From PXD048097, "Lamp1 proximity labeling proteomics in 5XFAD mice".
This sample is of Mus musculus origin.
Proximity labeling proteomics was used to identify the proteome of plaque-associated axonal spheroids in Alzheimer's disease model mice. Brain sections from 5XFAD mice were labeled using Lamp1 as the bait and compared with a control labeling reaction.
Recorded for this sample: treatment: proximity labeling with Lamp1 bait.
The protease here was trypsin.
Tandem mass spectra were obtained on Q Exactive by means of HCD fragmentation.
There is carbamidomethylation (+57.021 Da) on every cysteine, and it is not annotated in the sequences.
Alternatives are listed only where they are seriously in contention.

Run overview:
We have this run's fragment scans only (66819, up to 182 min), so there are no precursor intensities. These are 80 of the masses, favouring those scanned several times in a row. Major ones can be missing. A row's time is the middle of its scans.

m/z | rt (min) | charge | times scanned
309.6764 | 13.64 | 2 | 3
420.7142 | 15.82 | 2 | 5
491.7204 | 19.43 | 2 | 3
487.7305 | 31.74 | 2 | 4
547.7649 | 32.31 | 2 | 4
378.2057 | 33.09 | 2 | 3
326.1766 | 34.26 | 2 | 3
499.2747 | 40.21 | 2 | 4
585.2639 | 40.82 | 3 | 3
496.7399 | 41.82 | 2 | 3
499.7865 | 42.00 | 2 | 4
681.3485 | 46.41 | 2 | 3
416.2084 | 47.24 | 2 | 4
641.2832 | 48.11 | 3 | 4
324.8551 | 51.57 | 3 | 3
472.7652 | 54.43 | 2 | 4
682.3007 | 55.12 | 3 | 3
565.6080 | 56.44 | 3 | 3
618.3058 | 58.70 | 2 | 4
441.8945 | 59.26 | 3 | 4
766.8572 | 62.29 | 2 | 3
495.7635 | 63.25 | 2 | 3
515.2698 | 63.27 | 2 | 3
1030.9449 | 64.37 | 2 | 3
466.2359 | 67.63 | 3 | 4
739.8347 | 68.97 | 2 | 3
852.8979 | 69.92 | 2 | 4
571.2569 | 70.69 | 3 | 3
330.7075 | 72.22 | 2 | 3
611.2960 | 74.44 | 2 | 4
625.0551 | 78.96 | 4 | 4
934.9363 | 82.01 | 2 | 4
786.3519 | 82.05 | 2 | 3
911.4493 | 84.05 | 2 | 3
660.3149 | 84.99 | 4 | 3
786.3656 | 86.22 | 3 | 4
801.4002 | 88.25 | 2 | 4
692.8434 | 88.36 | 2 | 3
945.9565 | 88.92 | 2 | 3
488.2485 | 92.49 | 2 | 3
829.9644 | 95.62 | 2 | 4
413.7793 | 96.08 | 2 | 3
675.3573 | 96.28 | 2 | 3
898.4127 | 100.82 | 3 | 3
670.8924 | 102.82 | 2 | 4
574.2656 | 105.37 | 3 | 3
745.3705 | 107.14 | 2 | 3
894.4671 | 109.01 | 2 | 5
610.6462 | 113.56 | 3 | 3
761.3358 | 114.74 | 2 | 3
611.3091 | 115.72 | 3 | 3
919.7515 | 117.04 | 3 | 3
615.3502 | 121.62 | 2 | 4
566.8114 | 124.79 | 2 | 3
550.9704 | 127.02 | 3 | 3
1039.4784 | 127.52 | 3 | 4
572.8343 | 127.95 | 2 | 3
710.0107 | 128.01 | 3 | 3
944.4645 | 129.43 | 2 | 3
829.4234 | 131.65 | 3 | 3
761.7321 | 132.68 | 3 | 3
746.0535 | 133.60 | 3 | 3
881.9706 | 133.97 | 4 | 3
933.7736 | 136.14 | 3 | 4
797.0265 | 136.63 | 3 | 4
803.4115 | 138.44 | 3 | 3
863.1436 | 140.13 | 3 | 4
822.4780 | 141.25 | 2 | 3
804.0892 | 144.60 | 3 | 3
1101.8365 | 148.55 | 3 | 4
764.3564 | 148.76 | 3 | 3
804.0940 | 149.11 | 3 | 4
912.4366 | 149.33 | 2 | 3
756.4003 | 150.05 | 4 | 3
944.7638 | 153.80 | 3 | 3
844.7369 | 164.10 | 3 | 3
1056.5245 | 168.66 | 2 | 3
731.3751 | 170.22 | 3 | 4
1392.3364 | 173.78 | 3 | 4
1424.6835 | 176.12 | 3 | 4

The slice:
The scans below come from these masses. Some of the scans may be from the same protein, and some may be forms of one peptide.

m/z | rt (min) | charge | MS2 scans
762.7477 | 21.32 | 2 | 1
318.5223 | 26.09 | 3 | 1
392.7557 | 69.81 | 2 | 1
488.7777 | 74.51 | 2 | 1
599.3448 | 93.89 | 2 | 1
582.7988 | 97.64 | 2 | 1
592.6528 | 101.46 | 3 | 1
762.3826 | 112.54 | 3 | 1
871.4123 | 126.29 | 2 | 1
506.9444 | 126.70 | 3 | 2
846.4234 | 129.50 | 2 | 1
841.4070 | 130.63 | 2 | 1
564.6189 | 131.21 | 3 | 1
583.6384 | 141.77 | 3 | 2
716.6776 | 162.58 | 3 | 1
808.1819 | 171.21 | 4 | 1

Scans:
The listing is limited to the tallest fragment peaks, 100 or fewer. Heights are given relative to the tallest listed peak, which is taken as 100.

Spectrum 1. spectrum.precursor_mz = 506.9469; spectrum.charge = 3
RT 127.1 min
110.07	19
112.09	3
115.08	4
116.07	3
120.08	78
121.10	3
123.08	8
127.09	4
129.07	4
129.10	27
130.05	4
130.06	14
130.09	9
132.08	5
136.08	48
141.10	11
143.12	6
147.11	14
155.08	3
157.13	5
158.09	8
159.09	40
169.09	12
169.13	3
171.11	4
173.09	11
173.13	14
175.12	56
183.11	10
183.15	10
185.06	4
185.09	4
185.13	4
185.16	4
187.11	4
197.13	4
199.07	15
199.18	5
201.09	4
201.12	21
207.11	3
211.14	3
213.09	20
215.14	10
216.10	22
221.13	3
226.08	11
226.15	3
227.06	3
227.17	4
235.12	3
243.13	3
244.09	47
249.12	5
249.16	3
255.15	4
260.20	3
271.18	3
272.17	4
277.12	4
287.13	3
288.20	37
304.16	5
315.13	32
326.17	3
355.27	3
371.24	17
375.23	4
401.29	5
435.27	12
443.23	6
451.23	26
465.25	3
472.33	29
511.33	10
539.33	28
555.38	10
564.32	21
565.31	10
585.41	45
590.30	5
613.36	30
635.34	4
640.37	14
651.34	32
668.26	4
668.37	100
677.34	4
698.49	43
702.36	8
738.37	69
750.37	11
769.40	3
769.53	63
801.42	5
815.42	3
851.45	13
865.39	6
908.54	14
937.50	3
Call: RITPAEISSLFER, high
Fragment matches: b6+ 668.37 | immonium F 120.08 | y6+ 738.37 | y1+ 175.12 | y5+ 651.34 | b5+ 539.33 | y3+ 451.23 | y4+ 564.32 | b3+ 371.24 | a6+ 640.37 | y7+ 851.45 | a5+ 511.33 | y1-NH3+ 158.09 | y2+ 304.16 | b2-NH3++ 127.09 | b9-H2O+ 937.50 | y2-NH3+ 287.13 | immonium R-NH3 112.09

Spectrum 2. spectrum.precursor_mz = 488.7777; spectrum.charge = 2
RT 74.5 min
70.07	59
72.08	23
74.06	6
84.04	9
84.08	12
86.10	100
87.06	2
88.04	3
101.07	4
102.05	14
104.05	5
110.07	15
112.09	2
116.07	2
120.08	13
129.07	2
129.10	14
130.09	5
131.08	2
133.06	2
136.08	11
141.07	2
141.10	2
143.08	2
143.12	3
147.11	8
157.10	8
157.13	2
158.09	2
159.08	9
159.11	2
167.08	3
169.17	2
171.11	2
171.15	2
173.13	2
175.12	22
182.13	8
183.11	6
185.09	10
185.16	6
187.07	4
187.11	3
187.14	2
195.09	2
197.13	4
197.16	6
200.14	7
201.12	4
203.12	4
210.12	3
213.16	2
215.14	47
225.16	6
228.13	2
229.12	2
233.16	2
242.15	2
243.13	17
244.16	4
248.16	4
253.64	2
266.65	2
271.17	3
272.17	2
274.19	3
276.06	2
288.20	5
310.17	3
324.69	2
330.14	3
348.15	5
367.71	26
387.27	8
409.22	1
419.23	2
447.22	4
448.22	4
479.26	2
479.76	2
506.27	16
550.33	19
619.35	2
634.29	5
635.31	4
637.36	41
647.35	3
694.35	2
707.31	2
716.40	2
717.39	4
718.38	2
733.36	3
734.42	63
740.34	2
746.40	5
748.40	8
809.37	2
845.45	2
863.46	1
Call: LEPSYVIR, low; else LEPSYVLR, low
Fragment matches (first sequence): immonium L/I 86.10 | y6+ 734.42 | immonium P 70.07 | a2+ 215.14 | y5+ 637.36 | y6++ 367.71 | immonium V 72.08 | y1+ 175.12 | y4+ 550.33 | b2+ 243.13 | immonium E 102.05 | immonium Y 136.08 | int PS 185.09 | immonium E-H2O 84.04 | int PS-CO 157.10 | y3+ 387.27 | int VI-CO 185.16 | y2+ 288.20 | int PSY 348.15 | int PSYV 447.22 | y6-NH3+ 717.39 | int PSY-H2O 330.14 | y2-NH3+ 271.17 | int PS-H2O 167.08 | y6-H2O+ 716.40 | y7-H2O+ 845.45 | y5-H2O+ 619.35 | int VI 213.16 | y1-NH3+ 158.09 | immonium R-NH3 112.09 | y7+ 863.46

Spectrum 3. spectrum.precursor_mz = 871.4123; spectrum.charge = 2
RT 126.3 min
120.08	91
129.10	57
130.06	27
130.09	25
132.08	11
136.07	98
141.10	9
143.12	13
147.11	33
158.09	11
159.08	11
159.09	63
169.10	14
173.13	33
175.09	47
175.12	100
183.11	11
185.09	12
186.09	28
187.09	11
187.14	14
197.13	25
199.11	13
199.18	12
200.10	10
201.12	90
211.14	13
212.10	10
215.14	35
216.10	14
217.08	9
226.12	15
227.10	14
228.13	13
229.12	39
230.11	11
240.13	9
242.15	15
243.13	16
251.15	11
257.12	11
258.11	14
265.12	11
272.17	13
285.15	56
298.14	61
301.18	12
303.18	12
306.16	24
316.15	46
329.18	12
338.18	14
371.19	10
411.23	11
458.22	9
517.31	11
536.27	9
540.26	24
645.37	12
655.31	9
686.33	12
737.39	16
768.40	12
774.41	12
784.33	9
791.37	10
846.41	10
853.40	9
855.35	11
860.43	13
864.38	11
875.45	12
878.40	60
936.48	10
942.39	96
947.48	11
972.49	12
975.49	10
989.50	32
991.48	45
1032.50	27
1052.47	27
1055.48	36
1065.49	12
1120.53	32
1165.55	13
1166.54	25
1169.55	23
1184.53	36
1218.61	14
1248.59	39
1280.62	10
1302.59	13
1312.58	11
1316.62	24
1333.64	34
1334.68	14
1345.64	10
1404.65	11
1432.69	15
Call: DLSLQEISAEDM[Oxidation]AFR picked at isotope +1, high
Fragment matches: y1+ 175.12 | y8+ 942.39 | immonium F 120.08 | a2+ 201.12 | b3-H2O+ 298.14 | y8-CH4SO+ 878.40 | b3+ 316.15 | y9-CH4SO+ 991.48 | y11-CH4SO+ 1248.59 | b2+ 229.12 | y10+ 1184.53 | y9+ 1055.48 | y10-CH4SO+ 1120.53 | y4+ 540.26 | b6+ 686.33 | int SLQ 329.18 | y11+ 1312.58 | b4-H2O+ 411.23 | y1-NH3+ 158.09 | int LQE 371.19 | int SLQE 458.22 | y6+ 784.33

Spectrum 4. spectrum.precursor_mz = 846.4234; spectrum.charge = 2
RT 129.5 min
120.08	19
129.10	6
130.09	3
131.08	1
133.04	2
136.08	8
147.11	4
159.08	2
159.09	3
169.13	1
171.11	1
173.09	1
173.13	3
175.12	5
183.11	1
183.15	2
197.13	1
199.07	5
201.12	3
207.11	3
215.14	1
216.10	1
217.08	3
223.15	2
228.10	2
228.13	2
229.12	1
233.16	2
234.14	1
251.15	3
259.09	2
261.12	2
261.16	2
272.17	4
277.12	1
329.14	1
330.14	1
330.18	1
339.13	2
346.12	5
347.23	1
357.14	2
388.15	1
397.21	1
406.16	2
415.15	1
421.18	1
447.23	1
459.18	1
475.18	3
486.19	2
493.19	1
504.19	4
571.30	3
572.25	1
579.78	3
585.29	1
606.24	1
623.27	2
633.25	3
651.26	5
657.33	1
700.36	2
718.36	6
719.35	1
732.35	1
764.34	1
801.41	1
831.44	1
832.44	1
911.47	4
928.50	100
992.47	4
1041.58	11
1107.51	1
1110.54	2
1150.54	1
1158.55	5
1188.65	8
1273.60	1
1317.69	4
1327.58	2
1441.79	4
Call: ASSEEFIPIFANNPR, high
Fragment matches: y8+ 928.50 | immonium F 120.08 | y9+ 1041.58 | y10+ 1188.65 | y6+ 718.36 | y1+ 175.12 | int SEE 346.12 | b6+ 651.26 | int SE-H2O 199.07 | y2+ 272.17 | y11+ 1317.69 | b5+ 504.19 | y8-NH3+ 911.47 | y5+ 571.30 | b6-H2O+ 633.25 | int SE 217.08 | int EEF 406.16 | int FI-CO 233.16 | int EE 259.09 | b5-H2O+ 486.19 | b2+ 159.08 | b3-H2O+ 228.10 | int FI 261.16 | b4-H2O+ 357.14 | int SEEF 493.19 | int EEF-H2O 388.15 | int EF 277.12 | b7+ 764.34 | y7+ M+1 832.44 | y7+ 831.44 | a2+ 131.08 | int PIFANN 657.33

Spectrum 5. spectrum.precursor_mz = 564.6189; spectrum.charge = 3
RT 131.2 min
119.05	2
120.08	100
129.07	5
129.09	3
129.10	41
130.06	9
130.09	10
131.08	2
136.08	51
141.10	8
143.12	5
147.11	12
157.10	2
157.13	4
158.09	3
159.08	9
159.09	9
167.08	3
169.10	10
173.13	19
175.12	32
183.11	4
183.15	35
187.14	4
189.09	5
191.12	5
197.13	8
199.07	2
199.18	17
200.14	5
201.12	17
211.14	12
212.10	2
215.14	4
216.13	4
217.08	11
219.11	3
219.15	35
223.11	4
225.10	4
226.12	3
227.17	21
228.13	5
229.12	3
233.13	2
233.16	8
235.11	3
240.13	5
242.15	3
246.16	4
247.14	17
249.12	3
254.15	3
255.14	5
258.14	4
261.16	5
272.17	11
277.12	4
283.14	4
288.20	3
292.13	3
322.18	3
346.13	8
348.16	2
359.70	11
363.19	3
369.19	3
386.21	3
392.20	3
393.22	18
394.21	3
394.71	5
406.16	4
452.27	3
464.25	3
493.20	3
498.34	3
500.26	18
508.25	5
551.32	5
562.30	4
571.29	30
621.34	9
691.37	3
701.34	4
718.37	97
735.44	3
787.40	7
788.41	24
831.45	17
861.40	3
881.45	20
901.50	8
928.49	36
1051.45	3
The same neutral mass as scan 4, at another charge, but 2 min later. Recurring here: scan 4's b2+, y1+, y2+, y5+, y6+, y7+ and y8+.
Call: ASSEEFIPIFANNPR, high
Fragment matches: immonium F 120.08 | y6+ 718.37 | y8+ 928.49 | y1+ 175.12 | y5+ 571.29 | y4+ 500.26 | y7+ 831.45 | y2+ 272.17 | b2+ 159.08 | int SEE 346.13 | y2-NH3+ 255.14 | y6-NH3+ 701.34 | int EEF 406.16 | y3-NH3+ 369.19 | y3+ 386.21 | b8+ 861.40 | y1-NH3+ 158.09 | a2+ 131.08

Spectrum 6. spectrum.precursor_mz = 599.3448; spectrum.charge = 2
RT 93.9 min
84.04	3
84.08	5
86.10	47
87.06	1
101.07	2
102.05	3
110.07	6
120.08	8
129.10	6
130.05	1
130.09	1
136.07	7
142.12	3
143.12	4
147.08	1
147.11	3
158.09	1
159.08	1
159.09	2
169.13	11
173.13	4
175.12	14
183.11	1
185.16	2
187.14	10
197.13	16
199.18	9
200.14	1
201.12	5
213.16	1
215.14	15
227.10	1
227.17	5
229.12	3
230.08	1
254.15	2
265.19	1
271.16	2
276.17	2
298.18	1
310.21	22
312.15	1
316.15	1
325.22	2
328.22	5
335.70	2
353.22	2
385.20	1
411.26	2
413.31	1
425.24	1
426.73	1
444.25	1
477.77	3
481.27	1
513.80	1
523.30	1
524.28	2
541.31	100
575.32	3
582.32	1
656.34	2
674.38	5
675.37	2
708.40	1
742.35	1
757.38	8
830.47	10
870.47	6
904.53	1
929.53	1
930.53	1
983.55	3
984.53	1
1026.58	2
Call: LTLLTDPPTAR, high
Fragment matches: y5+ 541.31 | immonium L/I 86.10 | b3-H2O+ 310.21 | b2-H2O+ 197.13 | b2+ 215.14 | y1+ 175.12 | a2+ 187.14 | int LL-CO 199.18 | y7+ 757.38 | y8+ 870.47 | b3+ 328.22 | int LL 227.17 | y9+ 983.55 | y6+ 656.34 | y5-NH3+ 524.28 | y5++ 271.16 | y5-H2O+ 523.30 | y4+ 444.25 | y8-H2O++ 426.73 | y1-NH3+ 158.09

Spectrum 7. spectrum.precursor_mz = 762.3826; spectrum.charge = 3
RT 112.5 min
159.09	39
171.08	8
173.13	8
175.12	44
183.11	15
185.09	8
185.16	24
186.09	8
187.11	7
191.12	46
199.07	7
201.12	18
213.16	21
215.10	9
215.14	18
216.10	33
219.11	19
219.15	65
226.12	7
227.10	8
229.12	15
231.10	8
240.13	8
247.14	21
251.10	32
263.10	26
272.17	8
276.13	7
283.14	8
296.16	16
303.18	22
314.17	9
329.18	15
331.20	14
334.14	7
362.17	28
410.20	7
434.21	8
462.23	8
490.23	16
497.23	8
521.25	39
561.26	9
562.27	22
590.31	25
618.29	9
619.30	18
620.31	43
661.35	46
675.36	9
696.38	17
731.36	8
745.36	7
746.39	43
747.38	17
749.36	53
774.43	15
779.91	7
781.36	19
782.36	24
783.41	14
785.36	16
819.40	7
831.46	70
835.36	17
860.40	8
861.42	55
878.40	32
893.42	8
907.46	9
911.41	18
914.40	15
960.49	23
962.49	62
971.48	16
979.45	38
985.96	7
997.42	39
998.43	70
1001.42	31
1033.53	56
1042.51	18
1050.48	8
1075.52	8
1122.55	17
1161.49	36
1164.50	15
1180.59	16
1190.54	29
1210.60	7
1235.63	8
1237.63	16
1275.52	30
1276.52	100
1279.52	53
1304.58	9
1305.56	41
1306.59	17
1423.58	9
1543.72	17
Call: TNLYIHPAPDLATEEVSQMR, high
Fragment matches: y6+ 749.36 | y1+ 175.12 | y5+ 620.31 | y4+ 521.25 | y8+ 979.45 | b2+ 216.10 | y7+ 878.40 | b10+ 1122.55 | y14+ 1543.72 | y8++ 490.23 | b3+ 329.18 | y3+ 434.21 | y7-H2O+ 860.40 | y9+ 1050.48 | b11+ 1235.63 | b2-NH3+ 199.07
Another precursor seems to contribute: VFDYSEYWEGAR/2 at m/z 761.34, with b2+ 247.14 | y3+ 303.18 | b3+ 362.17 | y5+ 618.29 | y6+ 781.36 | y10+ 1275.52

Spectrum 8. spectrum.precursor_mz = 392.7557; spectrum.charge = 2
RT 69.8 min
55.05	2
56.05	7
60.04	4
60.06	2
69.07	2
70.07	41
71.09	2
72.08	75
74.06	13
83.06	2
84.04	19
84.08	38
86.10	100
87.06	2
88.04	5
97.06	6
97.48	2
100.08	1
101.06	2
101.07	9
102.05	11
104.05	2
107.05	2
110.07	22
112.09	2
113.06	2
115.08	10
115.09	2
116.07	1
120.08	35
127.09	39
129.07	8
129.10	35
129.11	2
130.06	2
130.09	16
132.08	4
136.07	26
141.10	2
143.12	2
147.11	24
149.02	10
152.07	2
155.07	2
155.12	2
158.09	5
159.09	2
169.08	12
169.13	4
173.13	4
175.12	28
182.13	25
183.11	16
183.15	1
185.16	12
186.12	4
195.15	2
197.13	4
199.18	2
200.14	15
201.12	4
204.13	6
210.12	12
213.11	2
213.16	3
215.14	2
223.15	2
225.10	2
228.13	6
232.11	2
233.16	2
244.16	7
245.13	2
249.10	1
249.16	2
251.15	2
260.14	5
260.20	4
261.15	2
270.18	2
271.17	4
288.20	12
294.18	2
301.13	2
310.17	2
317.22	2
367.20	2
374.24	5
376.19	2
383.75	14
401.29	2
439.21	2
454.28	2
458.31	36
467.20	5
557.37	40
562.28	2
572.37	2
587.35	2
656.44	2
Call: QVVGLIR, high
Fragment matches: immonium L/I 86.10 | immonium V 72.08 | y5+ 557.37 | y4+ 458.31 | y1+ 175.12 | immonium Q-NH3 84.04 | a2+ 200.14 | precursor-H2O++ 383.75 | b2-H2O+ 210.12 | y2+ 288.20 | a1+ 101.07 | b2+ 228.13 | y1-NH3+ 158.09 | y2-NH3+ 271.17 | b3-NH3+ 310.17 | y3+ 401.29 | immonium R-NH3 112.09 | y6+ 656.44 | int VGL 270.18 | b4-NH3+ 367.20

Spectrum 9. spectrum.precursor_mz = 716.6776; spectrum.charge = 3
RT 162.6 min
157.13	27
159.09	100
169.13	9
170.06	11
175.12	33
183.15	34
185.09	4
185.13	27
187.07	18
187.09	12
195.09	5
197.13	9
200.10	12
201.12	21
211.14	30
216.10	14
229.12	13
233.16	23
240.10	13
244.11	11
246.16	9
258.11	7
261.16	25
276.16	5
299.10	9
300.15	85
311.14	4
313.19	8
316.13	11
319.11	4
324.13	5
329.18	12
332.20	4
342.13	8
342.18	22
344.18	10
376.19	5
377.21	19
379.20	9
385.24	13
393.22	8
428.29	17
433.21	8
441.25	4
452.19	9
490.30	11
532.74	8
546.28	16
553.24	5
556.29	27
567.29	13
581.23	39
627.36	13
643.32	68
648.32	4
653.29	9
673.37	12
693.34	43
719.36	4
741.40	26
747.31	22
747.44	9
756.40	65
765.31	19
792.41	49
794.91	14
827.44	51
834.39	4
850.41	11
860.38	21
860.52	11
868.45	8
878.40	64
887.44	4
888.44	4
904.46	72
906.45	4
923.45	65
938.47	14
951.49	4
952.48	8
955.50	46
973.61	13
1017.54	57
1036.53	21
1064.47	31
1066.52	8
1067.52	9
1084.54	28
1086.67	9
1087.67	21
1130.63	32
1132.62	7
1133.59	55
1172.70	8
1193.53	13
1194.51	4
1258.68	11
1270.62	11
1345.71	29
Call: HGEQEPSLWEQALSYFAR, high
Fragment matches: immonium W 159.09 | y5+ 643.32 | y6+ 756.40 | b8+ 878.40 | y7+ 827.44 | y8+ 955.50 | b5+ 581.23 | y1+ 175.12 | b9+ 1064.47 | y9+ 1084.54 | y4+ 556.29 | b7-H2O+ 747.31 | b7+ 765.31 | y8-NH3+ 938.47 | b10+ 1193.53 | y10+ 1270.62 | b4+ 452.19 | y2+ 246.16 | y9-H2O+ M+1 1067.52 | b9++ 532.74 | y3+ 393.22 | y9-H2O+ 1066.52 | int QAL 313.19 | b3+ 324.13 | y3-NH3+ 376.19 | b2+ 195.09
Another precursor seems to contribute: LADLFGWSQLIYNHITTR/3 at m/z 716.71, with b2+ 185.13 | y2+ 276.16 | b3+ 300.15 | y3+ 377.21 | y4+ 490.30 | y6+ 741.40 | y7+ 904.46 | y8+ 1017.54 | y9+ 1130.63 | y10+ 1258.68 | y11+ 1345.71

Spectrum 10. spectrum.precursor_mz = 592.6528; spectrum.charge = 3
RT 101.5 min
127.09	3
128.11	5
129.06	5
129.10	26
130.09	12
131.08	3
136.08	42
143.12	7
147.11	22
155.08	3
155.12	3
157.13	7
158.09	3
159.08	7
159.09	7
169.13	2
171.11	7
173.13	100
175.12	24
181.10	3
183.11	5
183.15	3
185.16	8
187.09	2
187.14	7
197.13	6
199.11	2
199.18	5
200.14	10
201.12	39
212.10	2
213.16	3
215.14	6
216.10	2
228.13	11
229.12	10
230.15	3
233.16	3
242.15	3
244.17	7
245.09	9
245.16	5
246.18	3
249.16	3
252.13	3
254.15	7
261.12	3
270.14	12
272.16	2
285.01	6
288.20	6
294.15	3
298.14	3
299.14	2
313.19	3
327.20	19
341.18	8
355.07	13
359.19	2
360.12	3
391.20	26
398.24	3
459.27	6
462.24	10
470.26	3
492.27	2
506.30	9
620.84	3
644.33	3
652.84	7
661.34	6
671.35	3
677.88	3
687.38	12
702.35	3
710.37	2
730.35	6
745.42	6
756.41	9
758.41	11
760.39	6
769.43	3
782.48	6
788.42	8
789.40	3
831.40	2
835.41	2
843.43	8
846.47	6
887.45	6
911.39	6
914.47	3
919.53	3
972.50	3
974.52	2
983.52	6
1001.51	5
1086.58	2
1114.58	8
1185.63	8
Call: SLSALSAYHTGLIAPM[Oxidation]K, high
Fragment matches: a2+ 173.13 | immonium Y 136.08 | b2+ 201.12 | y3+ 391.20 | y1-H2O+ 129.10 | y1+ 147.11 | y3-CH4SO+ 327.20 | b3-H2O+ 270.14 | y1-NH3+ 130.09 | y4+ 462.24 | y15-CH4SO++ 756.41 | int PM[Oxidation] 245.09 | b4-H2O+ 341.18 | y15++ 788.42 | int SA 159.08 | int GL-CO 143.12 | y12++ 652.84 | int LSA-H2O 254.15 | int GL 171.11 | y9+ 983.52 | y7+ 745.42 | y8+ 846.47 | b2-H2O+ 183.11 | y4-CH4SO+ 398.24 | y9-CH4SO+ 919.53 | y2+ 294.15 | int SA-CO 131.08 | y12-CH4SO++ 620.84 | y2-CH4SO+ 230.15 | b4+ 359.19 | int LSA 272.16 | y9++ 492.27

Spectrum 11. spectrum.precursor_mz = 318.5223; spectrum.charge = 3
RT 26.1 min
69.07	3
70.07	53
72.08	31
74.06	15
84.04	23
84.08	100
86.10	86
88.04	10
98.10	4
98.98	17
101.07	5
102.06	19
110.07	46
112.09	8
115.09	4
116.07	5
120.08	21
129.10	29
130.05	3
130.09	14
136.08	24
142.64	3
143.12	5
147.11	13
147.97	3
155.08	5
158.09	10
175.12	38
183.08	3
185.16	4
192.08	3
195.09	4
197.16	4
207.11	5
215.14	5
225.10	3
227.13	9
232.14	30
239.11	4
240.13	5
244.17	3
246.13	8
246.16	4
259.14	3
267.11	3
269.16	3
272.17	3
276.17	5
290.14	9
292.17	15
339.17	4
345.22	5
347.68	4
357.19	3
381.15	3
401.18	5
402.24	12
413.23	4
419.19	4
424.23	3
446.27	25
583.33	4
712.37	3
Call: KLEHGLTR, high
Fragment matches: immonium K-NH3 84.08 | immonium L/I 86.10 | immonium H 110.07 | y1+ 175.12 | y4+ 446.27 | immonium E-H2O 84.04 | immonium E 102.06 | immonium T 74.06 | y5++ 292.17 | y1-NH3+ 158.09 | b4-NH3++ 246.13 | immonium R-NH3 112.09 | y2+ 276.17 | y7++ 413.23 | y6-H2O++ 347.68 | y5+ 583.33 | y6+ 712.37 | y2-NH3+ 259.14

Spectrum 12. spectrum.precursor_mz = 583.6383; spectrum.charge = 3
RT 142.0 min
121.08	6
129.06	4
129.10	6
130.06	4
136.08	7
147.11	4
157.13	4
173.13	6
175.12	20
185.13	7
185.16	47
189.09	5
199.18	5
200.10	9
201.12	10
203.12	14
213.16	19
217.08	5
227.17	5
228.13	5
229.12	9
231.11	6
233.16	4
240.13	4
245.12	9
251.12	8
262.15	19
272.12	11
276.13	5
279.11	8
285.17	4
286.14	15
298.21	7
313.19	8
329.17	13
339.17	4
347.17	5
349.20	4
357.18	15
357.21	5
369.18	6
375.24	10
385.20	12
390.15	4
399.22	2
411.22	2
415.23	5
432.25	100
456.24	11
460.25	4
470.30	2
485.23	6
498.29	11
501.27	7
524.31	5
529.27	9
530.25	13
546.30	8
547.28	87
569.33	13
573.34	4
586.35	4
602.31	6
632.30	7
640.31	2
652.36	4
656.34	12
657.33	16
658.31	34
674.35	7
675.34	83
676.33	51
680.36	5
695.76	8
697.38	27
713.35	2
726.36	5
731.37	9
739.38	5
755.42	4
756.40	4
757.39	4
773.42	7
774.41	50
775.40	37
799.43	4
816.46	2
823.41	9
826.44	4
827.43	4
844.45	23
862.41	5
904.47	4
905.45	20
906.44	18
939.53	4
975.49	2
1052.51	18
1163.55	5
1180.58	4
Call: no confident match

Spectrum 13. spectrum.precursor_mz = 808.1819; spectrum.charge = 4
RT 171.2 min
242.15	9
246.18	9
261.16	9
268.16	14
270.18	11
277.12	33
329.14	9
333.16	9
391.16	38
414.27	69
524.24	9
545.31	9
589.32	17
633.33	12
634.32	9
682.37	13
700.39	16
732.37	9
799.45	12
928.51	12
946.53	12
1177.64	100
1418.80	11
Call: VVATESLVFLAEQFEFLQPHLDAVMPAVK picked at isotope +1, fairly high
Fragment matches: y11+ 1177.64 | y4+ 414.27 | int FE 277.12 | y11++ 589.32 | b7+ 700.39 | int PAV 268.16 | b7-H2O+ 682.37 | b8+ 799.45 | b9-H2O+ 928.51 | b9+ 946.53 | b3+ 270.18 | y5+ 545.31 | int FL 261.16 | int AEQ 329.14 | int LQ 242.15 | y2+ 246.18

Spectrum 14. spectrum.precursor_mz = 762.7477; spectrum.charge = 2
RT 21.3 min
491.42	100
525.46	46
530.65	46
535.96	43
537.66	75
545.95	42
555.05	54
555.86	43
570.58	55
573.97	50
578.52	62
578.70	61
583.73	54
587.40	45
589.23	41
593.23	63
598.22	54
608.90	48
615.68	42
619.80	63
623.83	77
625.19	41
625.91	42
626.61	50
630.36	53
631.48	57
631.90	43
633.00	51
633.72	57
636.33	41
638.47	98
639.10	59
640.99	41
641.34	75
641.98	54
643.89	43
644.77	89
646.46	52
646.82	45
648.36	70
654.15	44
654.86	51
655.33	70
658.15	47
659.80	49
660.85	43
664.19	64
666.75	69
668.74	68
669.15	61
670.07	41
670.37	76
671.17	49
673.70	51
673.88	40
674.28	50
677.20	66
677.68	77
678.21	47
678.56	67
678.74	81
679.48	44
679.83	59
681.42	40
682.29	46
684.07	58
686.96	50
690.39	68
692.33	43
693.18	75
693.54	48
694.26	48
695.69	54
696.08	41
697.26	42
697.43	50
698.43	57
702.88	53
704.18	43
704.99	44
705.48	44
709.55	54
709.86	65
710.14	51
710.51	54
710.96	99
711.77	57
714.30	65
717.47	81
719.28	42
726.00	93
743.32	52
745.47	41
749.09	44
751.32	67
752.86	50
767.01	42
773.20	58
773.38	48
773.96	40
Call: unknown

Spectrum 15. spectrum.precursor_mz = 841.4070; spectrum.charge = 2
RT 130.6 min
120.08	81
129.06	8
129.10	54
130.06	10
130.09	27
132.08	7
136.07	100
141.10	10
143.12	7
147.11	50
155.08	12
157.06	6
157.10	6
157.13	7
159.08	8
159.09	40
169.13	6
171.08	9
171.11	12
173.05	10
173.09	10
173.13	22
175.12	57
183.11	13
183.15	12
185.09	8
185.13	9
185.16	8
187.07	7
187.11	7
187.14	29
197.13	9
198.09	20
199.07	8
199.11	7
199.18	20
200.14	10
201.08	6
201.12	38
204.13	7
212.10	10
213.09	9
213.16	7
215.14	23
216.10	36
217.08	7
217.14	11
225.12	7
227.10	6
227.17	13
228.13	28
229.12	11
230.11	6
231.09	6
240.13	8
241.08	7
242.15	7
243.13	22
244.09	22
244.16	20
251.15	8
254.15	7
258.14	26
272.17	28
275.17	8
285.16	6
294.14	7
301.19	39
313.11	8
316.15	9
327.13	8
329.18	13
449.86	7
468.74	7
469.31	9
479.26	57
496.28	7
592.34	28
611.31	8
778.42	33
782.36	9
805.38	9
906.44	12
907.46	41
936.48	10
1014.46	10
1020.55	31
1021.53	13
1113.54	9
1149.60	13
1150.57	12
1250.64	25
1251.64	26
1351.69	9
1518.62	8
Call: GDASTTEIEWLGFQK, high
Fragment matches: immonium F 120.08 | y4+ 479.26 | y1-H2O+ 129.10 | y1+ 147.11 | y7+ 907.46 | immonium W 159.09 | a3+ 216.10 | y6+ 778.42 | y8+ 1020.55 | y5+ 592.34 | y1-NH3+ 130.09 | y10+ M+1 1251.64 | y2-NH3+ 258.14 | y10+ 1250.64 | b3+ 244.09 | y9+ 1149.60 | b2+ 173.05 | y11+ 1351.69 | y2+ 275.17 | b4-H2O+ 313.11

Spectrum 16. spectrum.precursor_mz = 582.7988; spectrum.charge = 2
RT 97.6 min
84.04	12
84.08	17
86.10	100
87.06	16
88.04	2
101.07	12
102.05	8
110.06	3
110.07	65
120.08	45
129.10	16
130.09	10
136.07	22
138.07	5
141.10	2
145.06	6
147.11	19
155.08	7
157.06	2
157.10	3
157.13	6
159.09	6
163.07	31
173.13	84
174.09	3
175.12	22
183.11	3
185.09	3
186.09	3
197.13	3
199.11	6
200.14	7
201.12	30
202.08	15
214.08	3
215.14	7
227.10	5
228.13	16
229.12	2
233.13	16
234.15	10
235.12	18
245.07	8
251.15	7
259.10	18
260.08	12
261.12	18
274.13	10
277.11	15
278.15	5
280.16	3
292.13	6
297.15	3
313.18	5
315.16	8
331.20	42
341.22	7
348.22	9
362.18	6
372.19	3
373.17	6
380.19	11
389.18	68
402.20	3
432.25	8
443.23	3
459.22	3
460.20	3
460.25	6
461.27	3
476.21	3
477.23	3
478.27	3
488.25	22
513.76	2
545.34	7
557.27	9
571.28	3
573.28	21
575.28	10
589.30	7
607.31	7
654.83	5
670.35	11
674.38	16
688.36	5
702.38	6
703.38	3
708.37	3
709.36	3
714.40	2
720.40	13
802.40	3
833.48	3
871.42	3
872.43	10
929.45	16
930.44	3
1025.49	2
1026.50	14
Call: EDFVELGVTR, low
Fragment matches: immonium L/I 86.10 | immonium F 120.08 | y1+ 175.12 | y6+ 674.38 | immonium E-H2O 84.04 | a1+ 102.05 | y4+ 432.25 | b2+ 245.07 | y5+ 545.34 | immonium D 88.04

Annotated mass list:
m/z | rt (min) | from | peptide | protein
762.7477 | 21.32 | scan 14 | no label | -
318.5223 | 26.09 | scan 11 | KLEHGLTR | Vps50
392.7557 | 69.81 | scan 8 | QVVGLIR | Shank3
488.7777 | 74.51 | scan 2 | LEPSYVIR (I or L uncertain) | Vps11 (or a close relative)
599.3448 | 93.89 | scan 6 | LTLLTDPPTAR | Vps11
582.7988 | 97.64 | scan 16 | EDFVELGVTR (only a guess) | Shank3, if the peptide is right
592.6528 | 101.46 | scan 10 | SLSALSAYHTGLIAPM[Oxidation]K | Wdr59
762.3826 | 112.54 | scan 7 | TNLYIHPAPDLATEEVSQMR | Dgkh
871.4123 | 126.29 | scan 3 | DLSLQEISAEDM[Oxidation]AFR picked at isotope +1 | Ermn
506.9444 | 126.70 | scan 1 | RITPAEISSLFER | Shank3
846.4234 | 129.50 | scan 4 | ASSEEFIPIFANNPR | Vps11
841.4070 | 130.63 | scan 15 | GDASTTEIEWLGFQK | Ermn
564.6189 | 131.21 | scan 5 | ASSEEFIPIFANNPR | Vps11
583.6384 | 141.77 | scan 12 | no label | -
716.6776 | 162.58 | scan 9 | HGEQEPSLWEQALSYFAR | Vps11
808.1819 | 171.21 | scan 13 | VVATESLVFLAEQFEFLQPHLDAVMPAVK picked at isotope +1 | Vps50

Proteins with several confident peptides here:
- Scans 1 and 8: 2 peptides of SH3 and multiple ankyrin repeat domains protein 3 (Shank3, Q4ACU6). These scans cover residues 644-650 and 747-759 of its 1730 residues. Scan 16 may belong here too.
- Scans 2, 4, 5, 6 and 9: 4 peptides of Vacuolar protein sorting-associated protein 11 homolog (Vps11, Q91W86). These scans cover residues 418-425, 588-602, 712-729 and 910-920 of its 941 residues. 1 of the peptides could also come from a close relative.
- Scans 3 and 15: 2 peptides of Ermin (Ermn, Q5EBJ4). These scans cover residues 96-110 and 143-157 of its 281 residues.
- Scans 11 and 13: 2 peptides of Syndetin (Vps50, Q8CI71). These scans cover residues 379-386 and 730-758 of its 964 residues.